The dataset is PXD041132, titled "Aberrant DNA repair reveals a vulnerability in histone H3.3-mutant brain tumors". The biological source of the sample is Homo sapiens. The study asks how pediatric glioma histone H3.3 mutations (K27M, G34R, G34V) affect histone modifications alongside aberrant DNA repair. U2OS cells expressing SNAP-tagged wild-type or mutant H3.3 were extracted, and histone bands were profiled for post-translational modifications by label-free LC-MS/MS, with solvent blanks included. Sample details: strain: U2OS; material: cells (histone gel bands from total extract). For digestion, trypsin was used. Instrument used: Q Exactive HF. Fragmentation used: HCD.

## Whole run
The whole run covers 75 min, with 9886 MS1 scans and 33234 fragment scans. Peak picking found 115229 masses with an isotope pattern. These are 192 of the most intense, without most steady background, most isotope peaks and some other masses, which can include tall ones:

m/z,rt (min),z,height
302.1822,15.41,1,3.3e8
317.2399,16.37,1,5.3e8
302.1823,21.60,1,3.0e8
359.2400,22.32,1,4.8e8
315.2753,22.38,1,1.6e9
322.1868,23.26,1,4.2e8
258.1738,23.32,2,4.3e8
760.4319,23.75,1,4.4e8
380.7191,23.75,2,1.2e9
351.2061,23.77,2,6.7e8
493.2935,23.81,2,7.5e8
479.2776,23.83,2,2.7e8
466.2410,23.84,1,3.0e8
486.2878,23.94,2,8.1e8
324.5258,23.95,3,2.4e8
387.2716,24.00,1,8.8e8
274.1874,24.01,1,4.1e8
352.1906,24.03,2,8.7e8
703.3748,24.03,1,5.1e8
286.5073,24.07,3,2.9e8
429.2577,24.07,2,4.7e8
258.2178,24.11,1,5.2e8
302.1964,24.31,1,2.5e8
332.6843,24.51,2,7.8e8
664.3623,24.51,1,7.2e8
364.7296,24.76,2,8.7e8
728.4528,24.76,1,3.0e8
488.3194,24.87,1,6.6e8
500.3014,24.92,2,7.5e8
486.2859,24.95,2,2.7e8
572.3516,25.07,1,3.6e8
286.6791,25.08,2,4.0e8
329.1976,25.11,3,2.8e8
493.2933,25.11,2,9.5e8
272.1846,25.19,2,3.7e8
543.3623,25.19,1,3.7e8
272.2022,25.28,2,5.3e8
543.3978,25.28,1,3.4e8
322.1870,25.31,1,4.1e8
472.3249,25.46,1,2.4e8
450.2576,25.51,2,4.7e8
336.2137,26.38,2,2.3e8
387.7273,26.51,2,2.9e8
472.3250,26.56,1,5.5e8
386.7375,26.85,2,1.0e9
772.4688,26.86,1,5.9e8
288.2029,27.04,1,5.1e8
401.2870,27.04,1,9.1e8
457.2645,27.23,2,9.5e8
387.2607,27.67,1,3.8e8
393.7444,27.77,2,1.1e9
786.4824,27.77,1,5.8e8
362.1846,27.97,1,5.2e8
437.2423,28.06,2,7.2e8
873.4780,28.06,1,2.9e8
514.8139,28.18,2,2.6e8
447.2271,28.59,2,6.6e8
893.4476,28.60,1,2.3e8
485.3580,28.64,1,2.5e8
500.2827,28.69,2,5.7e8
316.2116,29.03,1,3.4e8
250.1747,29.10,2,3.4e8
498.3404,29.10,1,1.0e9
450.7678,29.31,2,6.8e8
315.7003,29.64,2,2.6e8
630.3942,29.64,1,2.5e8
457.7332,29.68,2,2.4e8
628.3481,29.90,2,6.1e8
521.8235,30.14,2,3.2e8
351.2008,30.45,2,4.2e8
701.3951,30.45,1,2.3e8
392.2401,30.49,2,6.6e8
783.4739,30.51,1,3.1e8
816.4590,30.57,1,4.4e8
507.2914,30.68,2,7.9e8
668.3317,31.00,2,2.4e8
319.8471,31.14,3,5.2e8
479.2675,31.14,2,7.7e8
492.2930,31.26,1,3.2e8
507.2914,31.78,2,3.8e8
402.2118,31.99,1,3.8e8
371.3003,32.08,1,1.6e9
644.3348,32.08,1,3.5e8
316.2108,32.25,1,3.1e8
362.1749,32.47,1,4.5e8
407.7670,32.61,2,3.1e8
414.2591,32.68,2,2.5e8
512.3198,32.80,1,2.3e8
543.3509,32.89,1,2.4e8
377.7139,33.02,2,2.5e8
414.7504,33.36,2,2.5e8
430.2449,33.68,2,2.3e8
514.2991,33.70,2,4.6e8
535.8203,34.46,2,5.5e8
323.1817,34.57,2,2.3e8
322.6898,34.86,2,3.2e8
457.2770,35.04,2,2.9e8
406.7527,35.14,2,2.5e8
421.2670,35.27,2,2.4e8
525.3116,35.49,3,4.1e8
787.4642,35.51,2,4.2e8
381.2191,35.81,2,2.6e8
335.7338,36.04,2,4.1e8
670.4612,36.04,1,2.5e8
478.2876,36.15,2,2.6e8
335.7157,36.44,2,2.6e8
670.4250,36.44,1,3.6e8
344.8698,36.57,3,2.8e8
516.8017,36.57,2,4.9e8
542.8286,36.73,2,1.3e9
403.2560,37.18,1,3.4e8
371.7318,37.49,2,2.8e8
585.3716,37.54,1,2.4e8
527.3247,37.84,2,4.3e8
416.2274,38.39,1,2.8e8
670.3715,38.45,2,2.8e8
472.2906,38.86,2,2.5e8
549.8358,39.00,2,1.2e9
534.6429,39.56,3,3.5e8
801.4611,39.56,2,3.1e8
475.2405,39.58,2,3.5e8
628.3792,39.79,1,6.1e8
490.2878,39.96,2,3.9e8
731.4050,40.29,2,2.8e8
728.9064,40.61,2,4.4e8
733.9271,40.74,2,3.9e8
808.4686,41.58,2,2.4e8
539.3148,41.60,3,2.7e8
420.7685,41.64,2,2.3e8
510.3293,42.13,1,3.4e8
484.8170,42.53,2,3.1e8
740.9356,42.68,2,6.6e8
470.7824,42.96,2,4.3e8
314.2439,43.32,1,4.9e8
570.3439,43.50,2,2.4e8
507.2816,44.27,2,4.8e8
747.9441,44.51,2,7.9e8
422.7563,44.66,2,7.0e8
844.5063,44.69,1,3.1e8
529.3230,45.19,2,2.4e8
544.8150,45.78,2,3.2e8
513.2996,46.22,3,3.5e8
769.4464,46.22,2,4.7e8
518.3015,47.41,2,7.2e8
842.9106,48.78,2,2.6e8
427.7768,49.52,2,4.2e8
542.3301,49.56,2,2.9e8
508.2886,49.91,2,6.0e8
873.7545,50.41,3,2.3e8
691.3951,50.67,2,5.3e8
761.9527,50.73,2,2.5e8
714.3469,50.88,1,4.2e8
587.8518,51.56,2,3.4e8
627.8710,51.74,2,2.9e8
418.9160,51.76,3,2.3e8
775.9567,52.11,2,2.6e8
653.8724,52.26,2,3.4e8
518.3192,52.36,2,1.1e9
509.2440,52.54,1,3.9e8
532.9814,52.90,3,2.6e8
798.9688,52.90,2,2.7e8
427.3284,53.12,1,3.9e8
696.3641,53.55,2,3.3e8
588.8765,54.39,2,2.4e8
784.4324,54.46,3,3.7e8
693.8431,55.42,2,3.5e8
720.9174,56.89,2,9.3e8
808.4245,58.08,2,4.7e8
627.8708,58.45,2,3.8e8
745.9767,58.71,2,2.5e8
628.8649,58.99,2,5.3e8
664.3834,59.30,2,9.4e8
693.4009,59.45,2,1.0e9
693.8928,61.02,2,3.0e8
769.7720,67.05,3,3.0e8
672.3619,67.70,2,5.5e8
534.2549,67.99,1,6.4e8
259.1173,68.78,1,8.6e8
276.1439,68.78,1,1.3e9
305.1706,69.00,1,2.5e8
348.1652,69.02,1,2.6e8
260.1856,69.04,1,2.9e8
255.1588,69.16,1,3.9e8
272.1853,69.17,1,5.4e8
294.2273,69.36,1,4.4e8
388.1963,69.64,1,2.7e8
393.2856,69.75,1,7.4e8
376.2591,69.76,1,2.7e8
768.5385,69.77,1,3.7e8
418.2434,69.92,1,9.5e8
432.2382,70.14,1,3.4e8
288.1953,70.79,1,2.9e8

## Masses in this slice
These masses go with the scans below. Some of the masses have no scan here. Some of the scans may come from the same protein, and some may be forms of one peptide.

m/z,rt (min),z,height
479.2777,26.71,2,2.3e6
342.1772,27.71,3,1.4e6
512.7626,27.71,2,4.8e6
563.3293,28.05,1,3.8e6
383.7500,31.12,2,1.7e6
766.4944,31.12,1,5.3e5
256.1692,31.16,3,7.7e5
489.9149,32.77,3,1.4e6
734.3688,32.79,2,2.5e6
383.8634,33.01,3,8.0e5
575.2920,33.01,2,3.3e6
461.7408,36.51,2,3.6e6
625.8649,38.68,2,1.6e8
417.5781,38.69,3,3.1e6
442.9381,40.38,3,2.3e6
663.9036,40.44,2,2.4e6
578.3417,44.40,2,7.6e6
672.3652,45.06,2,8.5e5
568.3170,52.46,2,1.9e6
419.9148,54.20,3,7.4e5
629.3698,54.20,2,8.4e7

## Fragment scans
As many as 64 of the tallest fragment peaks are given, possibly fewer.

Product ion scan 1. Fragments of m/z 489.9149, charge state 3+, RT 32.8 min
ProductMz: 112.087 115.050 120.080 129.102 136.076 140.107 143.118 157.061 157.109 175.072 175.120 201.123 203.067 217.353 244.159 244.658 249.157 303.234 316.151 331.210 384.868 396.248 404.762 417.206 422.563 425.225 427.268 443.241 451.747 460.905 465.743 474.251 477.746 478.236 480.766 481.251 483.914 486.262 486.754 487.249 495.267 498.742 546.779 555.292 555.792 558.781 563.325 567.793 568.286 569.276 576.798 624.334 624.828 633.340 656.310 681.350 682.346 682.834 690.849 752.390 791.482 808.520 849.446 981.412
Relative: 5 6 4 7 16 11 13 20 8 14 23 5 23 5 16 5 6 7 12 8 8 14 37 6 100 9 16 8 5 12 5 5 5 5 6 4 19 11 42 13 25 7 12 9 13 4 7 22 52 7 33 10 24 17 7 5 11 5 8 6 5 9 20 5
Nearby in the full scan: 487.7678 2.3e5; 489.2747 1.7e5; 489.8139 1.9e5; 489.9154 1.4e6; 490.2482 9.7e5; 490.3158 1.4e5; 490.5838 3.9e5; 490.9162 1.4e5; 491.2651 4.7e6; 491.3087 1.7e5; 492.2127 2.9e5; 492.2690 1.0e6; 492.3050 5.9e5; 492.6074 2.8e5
Assigned peaks:
y11 3+	422.563
y10-NH3 2+	568.286
y9-NH3 2+	486.754
y10 2+	576.798
y9 2+	495.267
y11-NH3 2+	624.828
y1	175.120
b2	203.067
y10-H2O 2+	567.793
prec-H2O 3+	483.914
y11 2+	633.340
y4 2+	244.159
Imm-Y	136.076
a2	175.072
y12 3+	460.905
b3	316.151
y12-NH3 2+	682.346
y9-H2O 2+	486.262
y11-H2O 2+	624.334
y1-H2O	157.109
y8-NH3 2+	443.241
y10 3+	384.868
y3	331.210
y12 2+	690.849
Imm-R-NH3	112.087
y8 2+	451.747
What it could be:
1. SDLYSSGRDRVGR | 99%
Protein: RNA-binding motif protein, X chromosome (RBMX, P38159)

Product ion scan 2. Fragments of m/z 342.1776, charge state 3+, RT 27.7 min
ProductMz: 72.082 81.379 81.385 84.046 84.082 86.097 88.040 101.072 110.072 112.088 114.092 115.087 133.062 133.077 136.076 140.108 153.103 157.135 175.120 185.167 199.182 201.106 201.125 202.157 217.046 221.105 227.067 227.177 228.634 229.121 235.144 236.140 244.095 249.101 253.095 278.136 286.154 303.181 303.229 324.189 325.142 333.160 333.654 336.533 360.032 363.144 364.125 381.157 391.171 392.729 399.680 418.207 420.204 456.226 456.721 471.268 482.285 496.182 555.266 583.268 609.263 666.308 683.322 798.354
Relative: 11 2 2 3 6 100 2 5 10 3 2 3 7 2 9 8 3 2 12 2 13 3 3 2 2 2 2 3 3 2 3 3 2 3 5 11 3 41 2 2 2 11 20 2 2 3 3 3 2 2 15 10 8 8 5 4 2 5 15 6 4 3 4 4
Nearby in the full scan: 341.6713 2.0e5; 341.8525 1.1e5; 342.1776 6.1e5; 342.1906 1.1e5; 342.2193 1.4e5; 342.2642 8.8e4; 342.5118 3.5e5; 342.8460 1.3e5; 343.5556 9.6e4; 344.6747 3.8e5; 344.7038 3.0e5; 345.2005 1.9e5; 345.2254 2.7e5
Assigned peaks:
Imm-L/I	86.097
y2	303.181
y5-NH3 2+	333.654
y4	555.266
y6 2+	399.680
a2	199.182
y1	175.120
y4 2+	278.136
y5-H2O 2+	333.160
y3	418.207
Imm-H	110.072
y7 2+	456.226
Imm-Q	101.072
int HD	253.095
int DQHD	496.182
y5	683.322
y6	798.354
Imm-Q-NH3	84.046
int LD-CO	201.125
y2-NH3	286.154
b2	227.177
int DQH	381.157
Imm-R-NH3	112.088
int DQ	244.095
y6-NH3 2+	391.171
Imm-D	88.040
b3-H2O	324.189
int LD	229.121
What it could be:
1. LLDQHDQR | 99%
Protein: Transcription initiation factor IIE subunit beta (GTF2E2, P29084)

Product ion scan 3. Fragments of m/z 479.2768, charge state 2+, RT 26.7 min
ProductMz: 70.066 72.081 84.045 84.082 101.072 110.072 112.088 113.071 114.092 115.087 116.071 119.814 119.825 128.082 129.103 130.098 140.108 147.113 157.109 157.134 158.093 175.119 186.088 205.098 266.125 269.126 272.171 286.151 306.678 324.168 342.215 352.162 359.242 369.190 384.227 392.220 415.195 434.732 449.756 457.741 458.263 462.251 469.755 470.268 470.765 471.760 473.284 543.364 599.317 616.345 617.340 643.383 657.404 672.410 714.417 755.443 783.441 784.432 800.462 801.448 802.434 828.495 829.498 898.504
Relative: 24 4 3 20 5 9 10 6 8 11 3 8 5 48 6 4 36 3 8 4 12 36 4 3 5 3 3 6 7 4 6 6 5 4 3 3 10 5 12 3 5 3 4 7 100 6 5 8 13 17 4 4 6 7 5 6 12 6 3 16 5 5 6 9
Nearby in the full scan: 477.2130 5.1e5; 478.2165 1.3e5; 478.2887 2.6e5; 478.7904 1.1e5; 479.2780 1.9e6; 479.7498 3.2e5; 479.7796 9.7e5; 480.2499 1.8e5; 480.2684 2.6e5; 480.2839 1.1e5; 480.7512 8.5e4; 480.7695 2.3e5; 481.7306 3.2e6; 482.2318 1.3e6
Assigned peaks:
prec-NH3 2+	470.765
y1	175.119
y6	801.448
b4	599.317
y1-NH3	158.093
b6	783.441
Imm-R-NH3	112.088
y1-H2O	157.109
y5	672.410
b3	470.268
a6	755.443
y6-NH3	784.432
y3-NH3	342.215
b2	286.151
y3	359.242
b6 2+	392.220
b2-NH3	269.126
Imm-E-H2O	84.045
What it could be:
1. REK(prop)ELAR | 45%
2. REK(prop)EIAR | 45%
I/L variants: identical fragment masses.
Protein: Ryanodine receptor 1 (RYR1, P21817) (or a close relative)

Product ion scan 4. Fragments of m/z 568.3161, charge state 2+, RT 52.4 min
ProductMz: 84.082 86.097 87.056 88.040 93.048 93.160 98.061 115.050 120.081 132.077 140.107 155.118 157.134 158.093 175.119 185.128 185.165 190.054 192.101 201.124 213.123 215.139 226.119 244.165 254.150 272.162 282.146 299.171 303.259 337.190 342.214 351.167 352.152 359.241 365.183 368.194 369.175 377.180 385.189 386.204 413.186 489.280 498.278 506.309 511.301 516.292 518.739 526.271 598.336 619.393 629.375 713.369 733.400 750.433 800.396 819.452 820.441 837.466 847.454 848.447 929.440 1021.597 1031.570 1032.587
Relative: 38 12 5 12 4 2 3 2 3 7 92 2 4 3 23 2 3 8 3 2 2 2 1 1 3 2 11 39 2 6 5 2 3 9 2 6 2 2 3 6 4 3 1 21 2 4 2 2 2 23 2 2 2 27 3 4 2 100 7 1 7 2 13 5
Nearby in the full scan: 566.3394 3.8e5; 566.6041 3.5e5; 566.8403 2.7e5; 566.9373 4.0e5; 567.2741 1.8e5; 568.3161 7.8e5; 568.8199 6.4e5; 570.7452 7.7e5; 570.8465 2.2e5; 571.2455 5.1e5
Assigned peaks:
y6	837.466
b2	299.171
y5	750.433
y4	619.393
y1	175.119
y3	506.309
Imm-L/I	86.097
b2-NH3	282.146
y2	359.241
b3	386.204
b3-H2O	368.194
a1	87.056
y2-NH3	342.214
y6-H2O	819.452
int K(prop)S-H2O	254.150
y3-NH3	489.280
y1-NH3	158.093
Imm-F	120.081
y6-NH3	820.441
b3-NH3	369.175
int K(prop)S	272.162
y7 2+	511.301
y5-NH3	733.400
y7	1021.597
int K(prop)S-CO	244.165
What it could be:
1. NK(prop)SMLFK(prop)R | 90%
Protein: NADH dehydrogenase [ubiquinone] 1 beta subcomplex subunit 1 (NDUFB1, O75438)

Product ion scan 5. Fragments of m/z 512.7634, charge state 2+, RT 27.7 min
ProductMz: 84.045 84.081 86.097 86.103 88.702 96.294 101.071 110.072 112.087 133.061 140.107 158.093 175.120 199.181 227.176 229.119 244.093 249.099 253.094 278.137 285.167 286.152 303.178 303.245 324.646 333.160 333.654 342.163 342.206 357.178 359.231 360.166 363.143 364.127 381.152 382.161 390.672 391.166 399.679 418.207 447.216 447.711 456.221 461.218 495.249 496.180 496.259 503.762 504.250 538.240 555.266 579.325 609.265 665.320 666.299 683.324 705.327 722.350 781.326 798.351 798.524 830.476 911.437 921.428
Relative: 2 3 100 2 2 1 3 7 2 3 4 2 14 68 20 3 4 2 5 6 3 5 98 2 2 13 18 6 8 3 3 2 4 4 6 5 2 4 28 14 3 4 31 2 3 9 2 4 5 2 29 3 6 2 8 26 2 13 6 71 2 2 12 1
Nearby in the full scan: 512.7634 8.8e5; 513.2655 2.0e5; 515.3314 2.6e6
The same neutral mass as scan 2, in a different charge state and at about the same time. Recurring here: that scan's y2, y3, y4, y4 2+, y5, y6, y6 2+ and y7 2+.
Assigned peaks:
Imm-L/I	86.097
y2	303.178
y6	798.351
a2	199.181
y7 2+	456.221
y4	555.266
y6 2+	399.679
y5	683.324
b2	227.176
y5-NH3 2+	333.654
y1	175.120
y3	418.207
b6	722.350
y5-H2O 2+	333.160
y7	911.437
int DQHD	496.180
y5-NH3	666.299
b3	342.206
Imm-H	110.072
int DQH	381.152
y4 2+	278.137
y6-NH3	781.326
y5 2+	342.163
prec-NH3 2+	504.250
y2-NH3	286.152
int HD	253.094
y7-NH3 2+	447.711
prec-H2O 2+	503.762
int DQ	244.093
y6-NH3 2+	391.166
Imm-Q	101.071
int LD	229.119
y2-H2O	285.167
int LDQ	357.178
y7-H2O 2+	447.216
Imm-R-NH3	112.087
b6-NH3	705.327
Imm-Q-NH3	84.045
y5-H2O	665.320
y4-NH3	538.240
y6-H2O 2+	390.672
y1-NH3	158.093
What it could be:
1. LLDQHDQR | 99%
Protein: Transcription initiation factor IIE subunit beta (GTF2E2, P29084)

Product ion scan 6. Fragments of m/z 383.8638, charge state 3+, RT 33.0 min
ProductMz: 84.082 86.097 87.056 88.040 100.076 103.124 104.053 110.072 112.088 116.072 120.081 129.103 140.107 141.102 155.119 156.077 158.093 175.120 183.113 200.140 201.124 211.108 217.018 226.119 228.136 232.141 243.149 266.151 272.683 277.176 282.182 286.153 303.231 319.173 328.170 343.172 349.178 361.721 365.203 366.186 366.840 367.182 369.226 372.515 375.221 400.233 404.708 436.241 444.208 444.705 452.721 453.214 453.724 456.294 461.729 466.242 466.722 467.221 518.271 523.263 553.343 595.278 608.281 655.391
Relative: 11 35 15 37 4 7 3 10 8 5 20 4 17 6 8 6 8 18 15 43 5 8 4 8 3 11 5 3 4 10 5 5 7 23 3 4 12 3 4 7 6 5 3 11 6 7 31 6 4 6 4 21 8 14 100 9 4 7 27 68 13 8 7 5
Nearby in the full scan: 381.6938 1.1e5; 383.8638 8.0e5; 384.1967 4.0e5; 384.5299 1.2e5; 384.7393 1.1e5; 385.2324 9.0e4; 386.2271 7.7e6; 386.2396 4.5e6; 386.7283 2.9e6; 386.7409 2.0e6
Assigned peaks:
y8 2+	461.729
a2	200.140
Imm-L/I	86.097
y7 2+	404.708
y9 2+	518.271
y3	319.173
y8-NH3 2+	453.214
Imm-F	120.081
y1	175.120
a1	87.056
y2	232.141
y4	466.242
b2-NH3	211.108
Imm-R-NH3	112.088
y1-NH3	158.093
int RE	286.153
int GRE	343.172
y8-H2O 2+	452.721
b2	228.136
What it could be:
1. NLNGREFSGR | 99%
Protein: Cleavage stimulation factor subunit 2 tau variant (CSTF2T, Q9H0L4) (or a close relative)

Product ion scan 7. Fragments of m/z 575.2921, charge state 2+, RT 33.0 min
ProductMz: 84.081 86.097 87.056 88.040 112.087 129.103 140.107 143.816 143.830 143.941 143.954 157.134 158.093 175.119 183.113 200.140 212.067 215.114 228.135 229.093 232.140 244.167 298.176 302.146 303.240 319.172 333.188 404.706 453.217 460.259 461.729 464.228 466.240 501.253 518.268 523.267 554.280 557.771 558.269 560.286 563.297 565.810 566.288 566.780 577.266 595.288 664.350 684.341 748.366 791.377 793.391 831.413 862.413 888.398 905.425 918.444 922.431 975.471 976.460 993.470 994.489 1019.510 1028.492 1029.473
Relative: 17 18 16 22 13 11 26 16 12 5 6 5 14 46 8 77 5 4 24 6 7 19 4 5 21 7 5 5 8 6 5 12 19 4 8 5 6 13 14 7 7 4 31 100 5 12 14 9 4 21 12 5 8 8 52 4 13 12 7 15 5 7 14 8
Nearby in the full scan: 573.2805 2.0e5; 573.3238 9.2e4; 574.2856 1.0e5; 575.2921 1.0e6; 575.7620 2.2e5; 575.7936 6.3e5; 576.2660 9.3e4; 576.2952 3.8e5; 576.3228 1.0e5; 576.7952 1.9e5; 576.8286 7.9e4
The same neutral mass as scan 6, in a different charge state and at about the same time. Shared peaks include scan 6's b2, y1, y2, y3, y4, y7 2+, y8 2+ and y9 2+.
Assigned peaks:
prec-NH3 2+	566.780
a2	200.140
y8-NH3	905.425
y1	175.119
prec-H2O 2+	566.288
b2	228.135
y7-NH3	791.377
y4	466.240
Imm-L/I	86.097
a1	87.056
y1-NH3	158.093
Imm-R-NH3	112.087
b9	975.471
y5	595.288
b6	684.341
y8-NH3 2+	453.217
y9 2+	518.268
y2	232.140
y3	319.172
y7 2+	404.706
y3-NH3	302.146
y5-H2O	577.266
b7	831.413
y8 2+	461.729
b8	918.444
y2-NH3	215.114
What it could be:
1. NLNGREFSGR | 99%
Protein: Cleavage stimulation factor subunit 2 tau variant (CSTF2T, Q9H0L4) (or a close relative)

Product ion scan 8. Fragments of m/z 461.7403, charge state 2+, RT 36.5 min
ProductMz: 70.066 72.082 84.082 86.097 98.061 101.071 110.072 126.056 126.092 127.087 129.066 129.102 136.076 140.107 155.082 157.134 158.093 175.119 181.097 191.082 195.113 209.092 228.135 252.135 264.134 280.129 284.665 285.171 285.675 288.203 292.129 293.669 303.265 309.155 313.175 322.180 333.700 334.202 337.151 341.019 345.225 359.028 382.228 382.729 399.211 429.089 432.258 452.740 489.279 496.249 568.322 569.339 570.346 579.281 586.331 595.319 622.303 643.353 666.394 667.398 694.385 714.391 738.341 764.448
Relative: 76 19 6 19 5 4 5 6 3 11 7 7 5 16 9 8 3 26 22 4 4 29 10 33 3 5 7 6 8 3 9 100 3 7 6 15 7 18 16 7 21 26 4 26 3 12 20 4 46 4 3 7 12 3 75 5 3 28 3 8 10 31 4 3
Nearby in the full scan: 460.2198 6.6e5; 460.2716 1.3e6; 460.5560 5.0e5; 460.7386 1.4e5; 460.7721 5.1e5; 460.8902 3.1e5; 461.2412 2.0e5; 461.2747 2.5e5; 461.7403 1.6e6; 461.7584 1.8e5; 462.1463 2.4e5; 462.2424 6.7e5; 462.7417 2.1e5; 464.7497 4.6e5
Assigned peaks:
y6 2+	293.669
Imm-P	70.066
y6	586.331
y5	489.279
a3	252.135
y8	714.391
b2	209.092
y7	643.353
y1	175.119
a2	181.097
y3	345.225
y4	432.258
Imm-L/I	86.097
b4	337.151
y7 2+	322.180
int GP-CO	127.087
int GP	155.082
y6-H2O 2+	284.665
int AG	129.066
a4	309.155
y7-H2O 2+	313.175
b3	280.129
prec-H2O 2+	452.740
b2-H2O	191.082
Imm-Q	101.071
y2	288.203
y6-H2O	568.322
y1-NH3	158.093
What it could be:
1. (pyro)-QPAGPGSGIR | 99%
Protein: Inactive C-alpha-formylglycine-generating enzyme 2 (SUMF2, Q8NBJ7)

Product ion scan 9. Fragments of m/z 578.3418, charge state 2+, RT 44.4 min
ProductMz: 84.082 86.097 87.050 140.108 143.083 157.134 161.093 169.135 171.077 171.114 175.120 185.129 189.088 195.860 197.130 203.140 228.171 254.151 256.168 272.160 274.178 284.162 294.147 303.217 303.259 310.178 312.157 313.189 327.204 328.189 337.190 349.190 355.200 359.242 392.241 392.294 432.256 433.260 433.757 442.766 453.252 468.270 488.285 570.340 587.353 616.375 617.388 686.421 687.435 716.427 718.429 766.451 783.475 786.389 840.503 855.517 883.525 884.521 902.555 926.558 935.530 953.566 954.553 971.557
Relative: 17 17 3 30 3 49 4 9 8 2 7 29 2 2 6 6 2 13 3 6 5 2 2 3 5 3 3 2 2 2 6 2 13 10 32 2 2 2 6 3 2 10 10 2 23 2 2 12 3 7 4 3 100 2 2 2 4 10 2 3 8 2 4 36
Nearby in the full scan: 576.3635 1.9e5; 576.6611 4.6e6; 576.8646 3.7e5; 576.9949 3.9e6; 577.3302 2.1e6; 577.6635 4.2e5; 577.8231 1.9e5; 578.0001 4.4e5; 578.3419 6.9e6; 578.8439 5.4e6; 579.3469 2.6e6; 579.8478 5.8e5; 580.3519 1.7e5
Assigned peaks:
y6	783.475
a2	157.134
y8	971.557
y6 2+	392.241
b2	185.129
y4	587.353
Imm-L/I	86.097
b4-H2O	355.200
b3-H2O	254.151
y5	686.421
y3	488.285
y7	884.521
y2	359.242
int PV-CO	169.135
int ST-H2O	171.077
y1	175.120
int PV	197.130
y7-H2O 2+	433.757
b3	272.160
int ST-CO	161.093
y7 2+	442.766
y6-NH3	766.451
int VVE-H2O	310.178
int ST	189.088
int VVE	328.189
What it could be:
1. ALSTPVVEK(prop)R | 90%
Protein: Transcription initiation factor IIE subunit beta (GTF2E2, P29084)

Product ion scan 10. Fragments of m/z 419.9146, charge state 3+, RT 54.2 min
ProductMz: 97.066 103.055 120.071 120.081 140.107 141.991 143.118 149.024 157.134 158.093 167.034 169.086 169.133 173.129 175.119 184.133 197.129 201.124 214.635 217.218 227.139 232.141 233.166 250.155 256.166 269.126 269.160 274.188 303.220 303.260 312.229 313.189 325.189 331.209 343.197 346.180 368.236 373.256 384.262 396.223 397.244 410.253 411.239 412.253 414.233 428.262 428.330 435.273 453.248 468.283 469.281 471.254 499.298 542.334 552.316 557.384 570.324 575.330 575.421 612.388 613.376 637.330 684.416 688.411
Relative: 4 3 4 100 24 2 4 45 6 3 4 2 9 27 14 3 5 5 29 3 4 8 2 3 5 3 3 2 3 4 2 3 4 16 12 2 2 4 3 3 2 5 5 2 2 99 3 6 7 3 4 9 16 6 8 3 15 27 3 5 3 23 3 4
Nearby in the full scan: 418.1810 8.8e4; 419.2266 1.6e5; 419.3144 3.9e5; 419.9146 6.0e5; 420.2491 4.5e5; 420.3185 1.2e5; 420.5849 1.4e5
Assigned peaks:
Imm-F	120.081
y4	428.262
y4 2+	214.635
y5	575.330
y3	331.209
b6	570.324
y1	175.119
b3	343.197
int PV-CO	169.133
b5	471.254
b6-H2O	552.316
y2	232.141
b5-H2O	453.248
y4-NH3	411.239
int AK(prop)	256.166
int PV	197.129
y4-H2O	410.253
y6	688.411
b3-H2O	325.189
int K(prop)AG	313.189
b4-H2O	396.223
y1-NH3	158.093
b4	414.233
int K(prop)AGV	412.253
What it could be:
1. SAK(prop)AGVIFPVGR | 90%
Protein: Core histone macro-H2A.1 (MACROH2A1, O75367)

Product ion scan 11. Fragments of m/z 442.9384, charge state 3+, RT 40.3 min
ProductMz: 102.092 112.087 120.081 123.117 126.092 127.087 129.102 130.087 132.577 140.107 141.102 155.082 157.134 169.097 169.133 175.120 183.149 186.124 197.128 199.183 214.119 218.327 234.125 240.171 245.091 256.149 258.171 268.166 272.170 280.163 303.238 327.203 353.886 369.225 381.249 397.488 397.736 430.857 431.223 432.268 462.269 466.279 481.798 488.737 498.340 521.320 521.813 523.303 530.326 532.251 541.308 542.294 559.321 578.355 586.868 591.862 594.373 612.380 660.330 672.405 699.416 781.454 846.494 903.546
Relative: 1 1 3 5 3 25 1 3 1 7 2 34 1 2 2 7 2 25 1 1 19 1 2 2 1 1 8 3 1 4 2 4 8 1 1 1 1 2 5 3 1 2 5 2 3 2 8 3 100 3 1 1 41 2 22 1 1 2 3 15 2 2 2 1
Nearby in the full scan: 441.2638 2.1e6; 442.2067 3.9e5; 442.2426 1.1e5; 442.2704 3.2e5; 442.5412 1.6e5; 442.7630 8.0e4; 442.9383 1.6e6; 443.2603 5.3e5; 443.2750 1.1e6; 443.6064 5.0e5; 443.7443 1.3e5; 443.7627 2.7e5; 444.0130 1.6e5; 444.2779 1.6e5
Assigned peaks:
y9 2+	530.326
b2	155.082
a2	127.087
y10 2+	586.868
y9-NH3 2+	521.813
y9 3+	353.886
y1	175.120
y8 2+	481.798
b3	268.166
y5	523.303
y7 2+	432.268
int PV-CO	169.133
a3	240.171
y10-NH3 2+	578.355
y7-NH3	846.494
y4	466.279
Imm-R-NH3	112.087
int PVK(prop)	381.249
y2	272.170
y3	369.225
int PV	197.128
int PVK(prop)RG	594.373
What it could be:
1. GPLPVK(prop)RGPPPR | 90%
Protein: RNA-binding motif protein, X chromosome (RBMX, P38159) (or a close relative)

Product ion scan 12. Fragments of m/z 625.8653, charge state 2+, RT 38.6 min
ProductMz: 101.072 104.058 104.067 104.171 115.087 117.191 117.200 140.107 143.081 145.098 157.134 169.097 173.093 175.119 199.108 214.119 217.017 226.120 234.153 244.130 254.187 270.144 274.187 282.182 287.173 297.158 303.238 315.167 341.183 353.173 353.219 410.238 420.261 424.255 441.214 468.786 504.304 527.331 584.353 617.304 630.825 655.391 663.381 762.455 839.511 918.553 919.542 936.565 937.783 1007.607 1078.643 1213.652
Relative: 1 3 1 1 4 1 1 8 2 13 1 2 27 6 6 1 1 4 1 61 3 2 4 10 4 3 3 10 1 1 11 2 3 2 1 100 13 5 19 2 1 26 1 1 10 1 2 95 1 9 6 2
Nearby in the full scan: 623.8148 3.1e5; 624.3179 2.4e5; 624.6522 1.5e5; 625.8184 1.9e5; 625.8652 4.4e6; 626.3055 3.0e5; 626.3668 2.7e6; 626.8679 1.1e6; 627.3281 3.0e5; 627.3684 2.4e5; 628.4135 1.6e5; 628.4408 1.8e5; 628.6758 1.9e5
Assigned peaks:
y9 2+	468.786
y9	936.565
b3	244.130
b2	173.093
y7	655.391
y6	584.353
y10 2+	504.304
a2	145.098
int APK(prop)	353.219
int PK(prop)	282.182
b4	315.167
y8	839.511
y10	1007.607
y1	175.119
y11	1078.643
y5	527.331
a4	287.173
b3-H2O	226.120
y2	274.187
int AA-CO	115.087
int PK(prop)-CO	254.187
y8 2+	420.261
b4-H2O	297.158
int AAPK(prop)	424.255
y9-NH3	919.542
int AA	143.081
int AP	169.097
int PK(prop)AG	410.238
int AAA	214.119
What it could be:
1. TAAAPK(prop)AGPGVVR | 90%
Protein: Microtubule-associated protein RP/EB family member 1 (MAPRE1, Q15691)

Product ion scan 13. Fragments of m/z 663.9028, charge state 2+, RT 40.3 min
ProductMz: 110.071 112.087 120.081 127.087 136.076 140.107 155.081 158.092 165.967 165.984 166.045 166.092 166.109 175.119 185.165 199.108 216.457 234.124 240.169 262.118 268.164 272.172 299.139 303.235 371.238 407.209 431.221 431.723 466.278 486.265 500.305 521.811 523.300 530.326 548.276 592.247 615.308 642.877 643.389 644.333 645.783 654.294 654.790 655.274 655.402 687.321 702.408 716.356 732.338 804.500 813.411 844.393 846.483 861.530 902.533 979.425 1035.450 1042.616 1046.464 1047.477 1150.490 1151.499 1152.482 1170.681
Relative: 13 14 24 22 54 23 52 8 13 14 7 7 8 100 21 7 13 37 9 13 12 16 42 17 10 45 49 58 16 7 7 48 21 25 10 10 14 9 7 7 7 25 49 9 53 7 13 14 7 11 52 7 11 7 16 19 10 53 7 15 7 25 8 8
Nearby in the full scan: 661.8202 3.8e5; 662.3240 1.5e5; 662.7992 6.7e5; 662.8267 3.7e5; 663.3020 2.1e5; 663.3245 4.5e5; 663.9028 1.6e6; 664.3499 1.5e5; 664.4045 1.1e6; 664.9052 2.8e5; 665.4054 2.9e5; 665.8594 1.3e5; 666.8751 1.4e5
Same neutral mass as scan 11, at another charge and at about the same time. Shared peaks include that scan's b2, b3, y1, y2, y4, y5 and y9 2+.
Assigned peaks:
y1	175.119
y9-NH3	1042.616
b2	155.081
y9-NH3 2+	521.811
y9 2+	530.326
a2	127.087
y5	523.300
y4	466.278
y2	272.172
Imm-R-NH3	112.087
b3	268.164
a3	240.169
y1-NH3	158.092
b8	861.530
What it could be:
1. GPLPVK(prop)RGPPPR | 85%
Protein: RNA-binding motif protein, X chromosome (RBMX, P38159) (or a close relative)

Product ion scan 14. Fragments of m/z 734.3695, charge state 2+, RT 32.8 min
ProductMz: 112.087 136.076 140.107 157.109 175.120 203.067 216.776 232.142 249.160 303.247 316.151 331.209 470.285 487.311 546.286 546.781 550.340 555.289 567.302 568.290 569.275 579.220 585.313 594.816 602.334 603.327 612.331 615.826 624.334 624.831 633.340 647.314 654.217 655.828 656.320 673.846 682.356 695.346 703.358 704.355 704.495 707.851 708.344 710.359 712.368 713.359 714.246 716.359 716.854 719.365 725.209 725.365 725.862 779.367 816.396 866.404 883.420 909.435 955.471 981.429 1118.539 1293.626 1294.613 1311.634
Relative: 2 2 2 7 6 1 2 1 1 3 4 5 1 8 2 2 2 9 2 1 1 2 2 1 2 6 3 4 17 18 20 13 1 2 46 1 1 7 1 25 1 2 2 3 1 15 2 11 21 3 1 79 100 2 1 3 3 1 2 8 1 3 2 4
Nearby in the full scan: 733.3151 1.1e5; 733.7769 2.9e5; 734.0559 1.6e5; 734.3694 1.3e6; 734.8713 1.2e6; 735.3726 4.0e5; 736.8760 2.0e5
Same neutral mass as scan 1, at another charge and at about the same time. Recurring here: scan 1's b2, b3, y1, y3 and y11 2+.
Assigned peaks:
prec-NH3 2+	725.862
prec-H2O 2+	725.365
y11 2+	633.340
y11-NH3 2+	624.831
y11-H2O 2+	624.334
b12 2+	647.314
b9	981.429
y4	487.311
y1-H2O	157.109
y1	175.120
y3	331.209
b3	316.151
b12	1293.626
b8	866.404
y5-NH3	585.313
Imm-Y	136.076
Imm-R-NH3	112.087
y5	602.334
y2	232.142
y4-NH3	470.285
y10-NH3 2+	568.290
b10 2+	569.275
b2	203.067
What it could be:
1. SDLYSSGRDRVGR | 99%
Protein: RNA-binding motif protein, X chromosome (RBMX, P38159)

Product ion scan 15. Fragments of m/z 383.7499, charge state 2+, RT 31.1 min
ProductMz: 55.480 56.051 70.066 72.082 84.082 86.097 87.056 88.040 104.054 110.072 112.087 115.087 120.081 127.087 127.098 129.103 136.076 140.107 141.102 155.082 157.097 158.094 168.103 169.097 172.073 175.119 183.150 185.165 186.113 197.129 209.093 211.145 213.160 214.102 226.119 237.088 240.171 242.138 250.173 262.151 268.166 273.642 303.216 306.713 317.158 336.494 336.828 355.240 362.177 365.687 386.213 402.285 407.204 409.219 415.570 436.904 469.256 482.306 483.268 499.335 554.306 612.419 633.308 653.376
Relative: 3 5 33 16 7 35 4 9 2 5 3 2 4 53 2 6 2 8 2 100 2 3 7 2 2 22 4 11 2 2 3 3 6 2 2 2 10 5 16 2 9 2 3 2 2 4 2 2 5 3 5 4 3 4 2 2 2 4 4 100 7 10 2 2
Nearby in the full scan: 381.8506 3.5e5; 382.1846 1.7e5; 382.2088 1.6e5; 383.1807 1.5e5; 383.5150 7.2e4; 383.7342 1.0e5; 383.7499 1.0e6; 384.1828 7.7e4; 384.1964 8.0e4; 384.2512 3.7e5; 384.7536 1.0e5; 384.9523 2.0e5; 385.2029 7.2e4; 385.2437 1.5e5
Relative to scan 13, the neutral mass is about 560.31 Da lighter. Shared peaks include that scan's b2, b3 and y1. Shifted by that mass, divided by the ion's charge: scan 13's y9 2+ to 250.173 (y4 2+ here).
Assigned peaks:
b2	155.082
y4	499.335
a2	127.087
Imm-L/I	86.097
Imm-P	70.066
y1	175.119
Imm-V	72.082
y4 2+	250.173
y5	612.419
a3	240.171
b3	268.166
Imm-K-NH3	84.082
y3	402.285
y4-NH3	482.306
int PL-CO	183.150
int PL	211.145
y2	303.216
Imm-R-NH3	112.087
y1-NH3	158.094
int PV	197.129
y6 2+	355.240
y5 2+	306.713
What it could be:
1. GPLPVKR | 99%
Protein: RNA-binding motif protein, X chromosome (RBMX, P38159) (or a close relative)

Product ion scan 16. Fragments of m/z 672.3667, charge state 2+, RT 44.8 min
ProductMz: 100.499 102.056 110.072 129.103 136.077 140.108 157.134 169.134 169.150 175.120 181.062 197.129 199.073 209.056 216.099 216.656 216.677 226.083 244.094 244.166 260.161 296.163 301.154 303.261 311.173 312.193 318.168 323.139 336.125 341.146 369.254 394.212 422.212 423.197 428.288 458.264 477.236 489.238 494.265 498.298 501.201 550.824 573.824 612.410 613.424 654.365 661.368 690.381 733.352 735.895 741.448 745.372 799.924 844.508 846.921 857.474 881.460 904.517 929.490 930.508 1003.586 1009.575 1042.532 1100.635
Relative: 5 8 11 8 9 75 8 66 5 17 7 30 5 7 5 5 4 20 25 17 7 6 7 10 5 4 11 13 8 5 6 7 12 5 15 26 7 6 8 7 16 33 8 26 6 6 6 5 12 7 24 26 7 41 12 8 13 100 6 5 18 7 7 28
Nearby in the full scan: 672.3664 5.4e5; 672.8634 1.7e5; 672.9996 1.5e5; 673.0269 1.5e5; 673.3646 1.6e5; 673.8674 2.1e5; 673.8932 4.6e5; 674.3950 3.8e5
Assigned peaks:
y6	904.517
y8 2+	550.824
y8	1100.635
y4	612.410
b2	244.094
y5	741.448
b2-H2O	226.083
y7	1003.586
y2	244.166
y3	428.288
b3-H2O	323.139
Imm-Y	136.077
int PVYEK(prop)K(prop)	857.474
a1	102.056
y1-H2O	129.103
int YEK(prop)	477.236
int PVYE	489.238
int NPV	311.173
b3	341.146
a2	216.099
What it could be:
1. ENPVYEK(prop)K(prop)PK | 90%
Protein: Large ribosomal subunit protein uL18 (RPL5, P46777)

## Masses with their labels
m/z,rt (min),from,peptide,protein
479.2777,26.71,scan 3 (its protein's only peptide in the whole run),REK(prop)ELAR (I or L uncertain),RYR1 (or a close relative) (rests on one peptide)
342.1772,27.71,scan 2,LLDQHDQR,GTF2E2
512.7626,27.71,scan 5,LLDQHDQR,GTF2E2
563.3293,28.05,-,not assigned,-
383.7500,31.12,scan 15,GPLPVKR,RBMX (or a close relative)
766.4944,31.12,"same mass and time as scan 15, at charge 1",GPLPVKR,RBMX (or a close relative)
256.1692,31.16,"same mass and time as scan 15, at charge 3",GPLPVKR,RBMX (or a close relative)
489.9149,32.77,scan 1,SDLYSSGRDRVGR,RBMX
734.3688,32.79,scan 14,SDLYSSGRDRVGR,RBMX
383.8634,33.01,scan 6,NLNGREFSGR,CSTF2T (or a close relative)
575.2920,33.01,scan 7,NLNGREFSGR,CSTF2T (or a close relative)
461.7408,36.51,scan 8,(pyro)-QPAGPGSGIR,SUMF2
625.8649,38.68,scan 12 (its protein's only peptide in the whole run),TAAAPK(prop)AGPGVVR,MAPRE1 (rests on one peptide)
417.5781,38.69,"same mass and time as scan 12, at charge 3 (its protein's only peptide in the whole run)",TAAAPK(prop)AGPGVVR,MAPRE1 (rests on one peptide)
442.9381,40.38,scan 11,GPLPVK(prop)RGPPPR,RBMX (or a close relative)
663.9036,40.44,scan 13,GPLPVK(prop)RGPPPR,RBMX (or a close relative)
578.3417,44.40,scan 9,ALSTPVVEK(prop)R,GTF2E2
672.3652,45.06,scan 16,ENPVYEK(prop)K(prop)PK,RPL5
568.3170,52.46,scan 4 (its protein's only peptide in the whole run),NK(prop)SMLFK(prop)R,NDUFB1 (rests on one peptide)
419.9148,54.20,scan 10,SAK(prop)AGVIFPVGR,MACROH2A1
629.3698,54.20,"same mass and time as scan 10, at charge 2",SAK(prop)AGVIFPVGR,MACROH2A1

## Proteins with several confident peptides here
- Scans 1, 11, 13, 14 and 15: 3 peptides of RNA-binding motif protein, X chromosome (RBMX, P38159). These scans cover residues 145-156 and 332-344 of its 391 residues. 2 of the peptides could also come from a close relative.
- Scans 2, 5 and 9: 2 peptides of Transcription initiation factor IIE subunit beta (GTF2E2, P29084). These scans cover residues 16-25 and 154-161 of its 291 residues.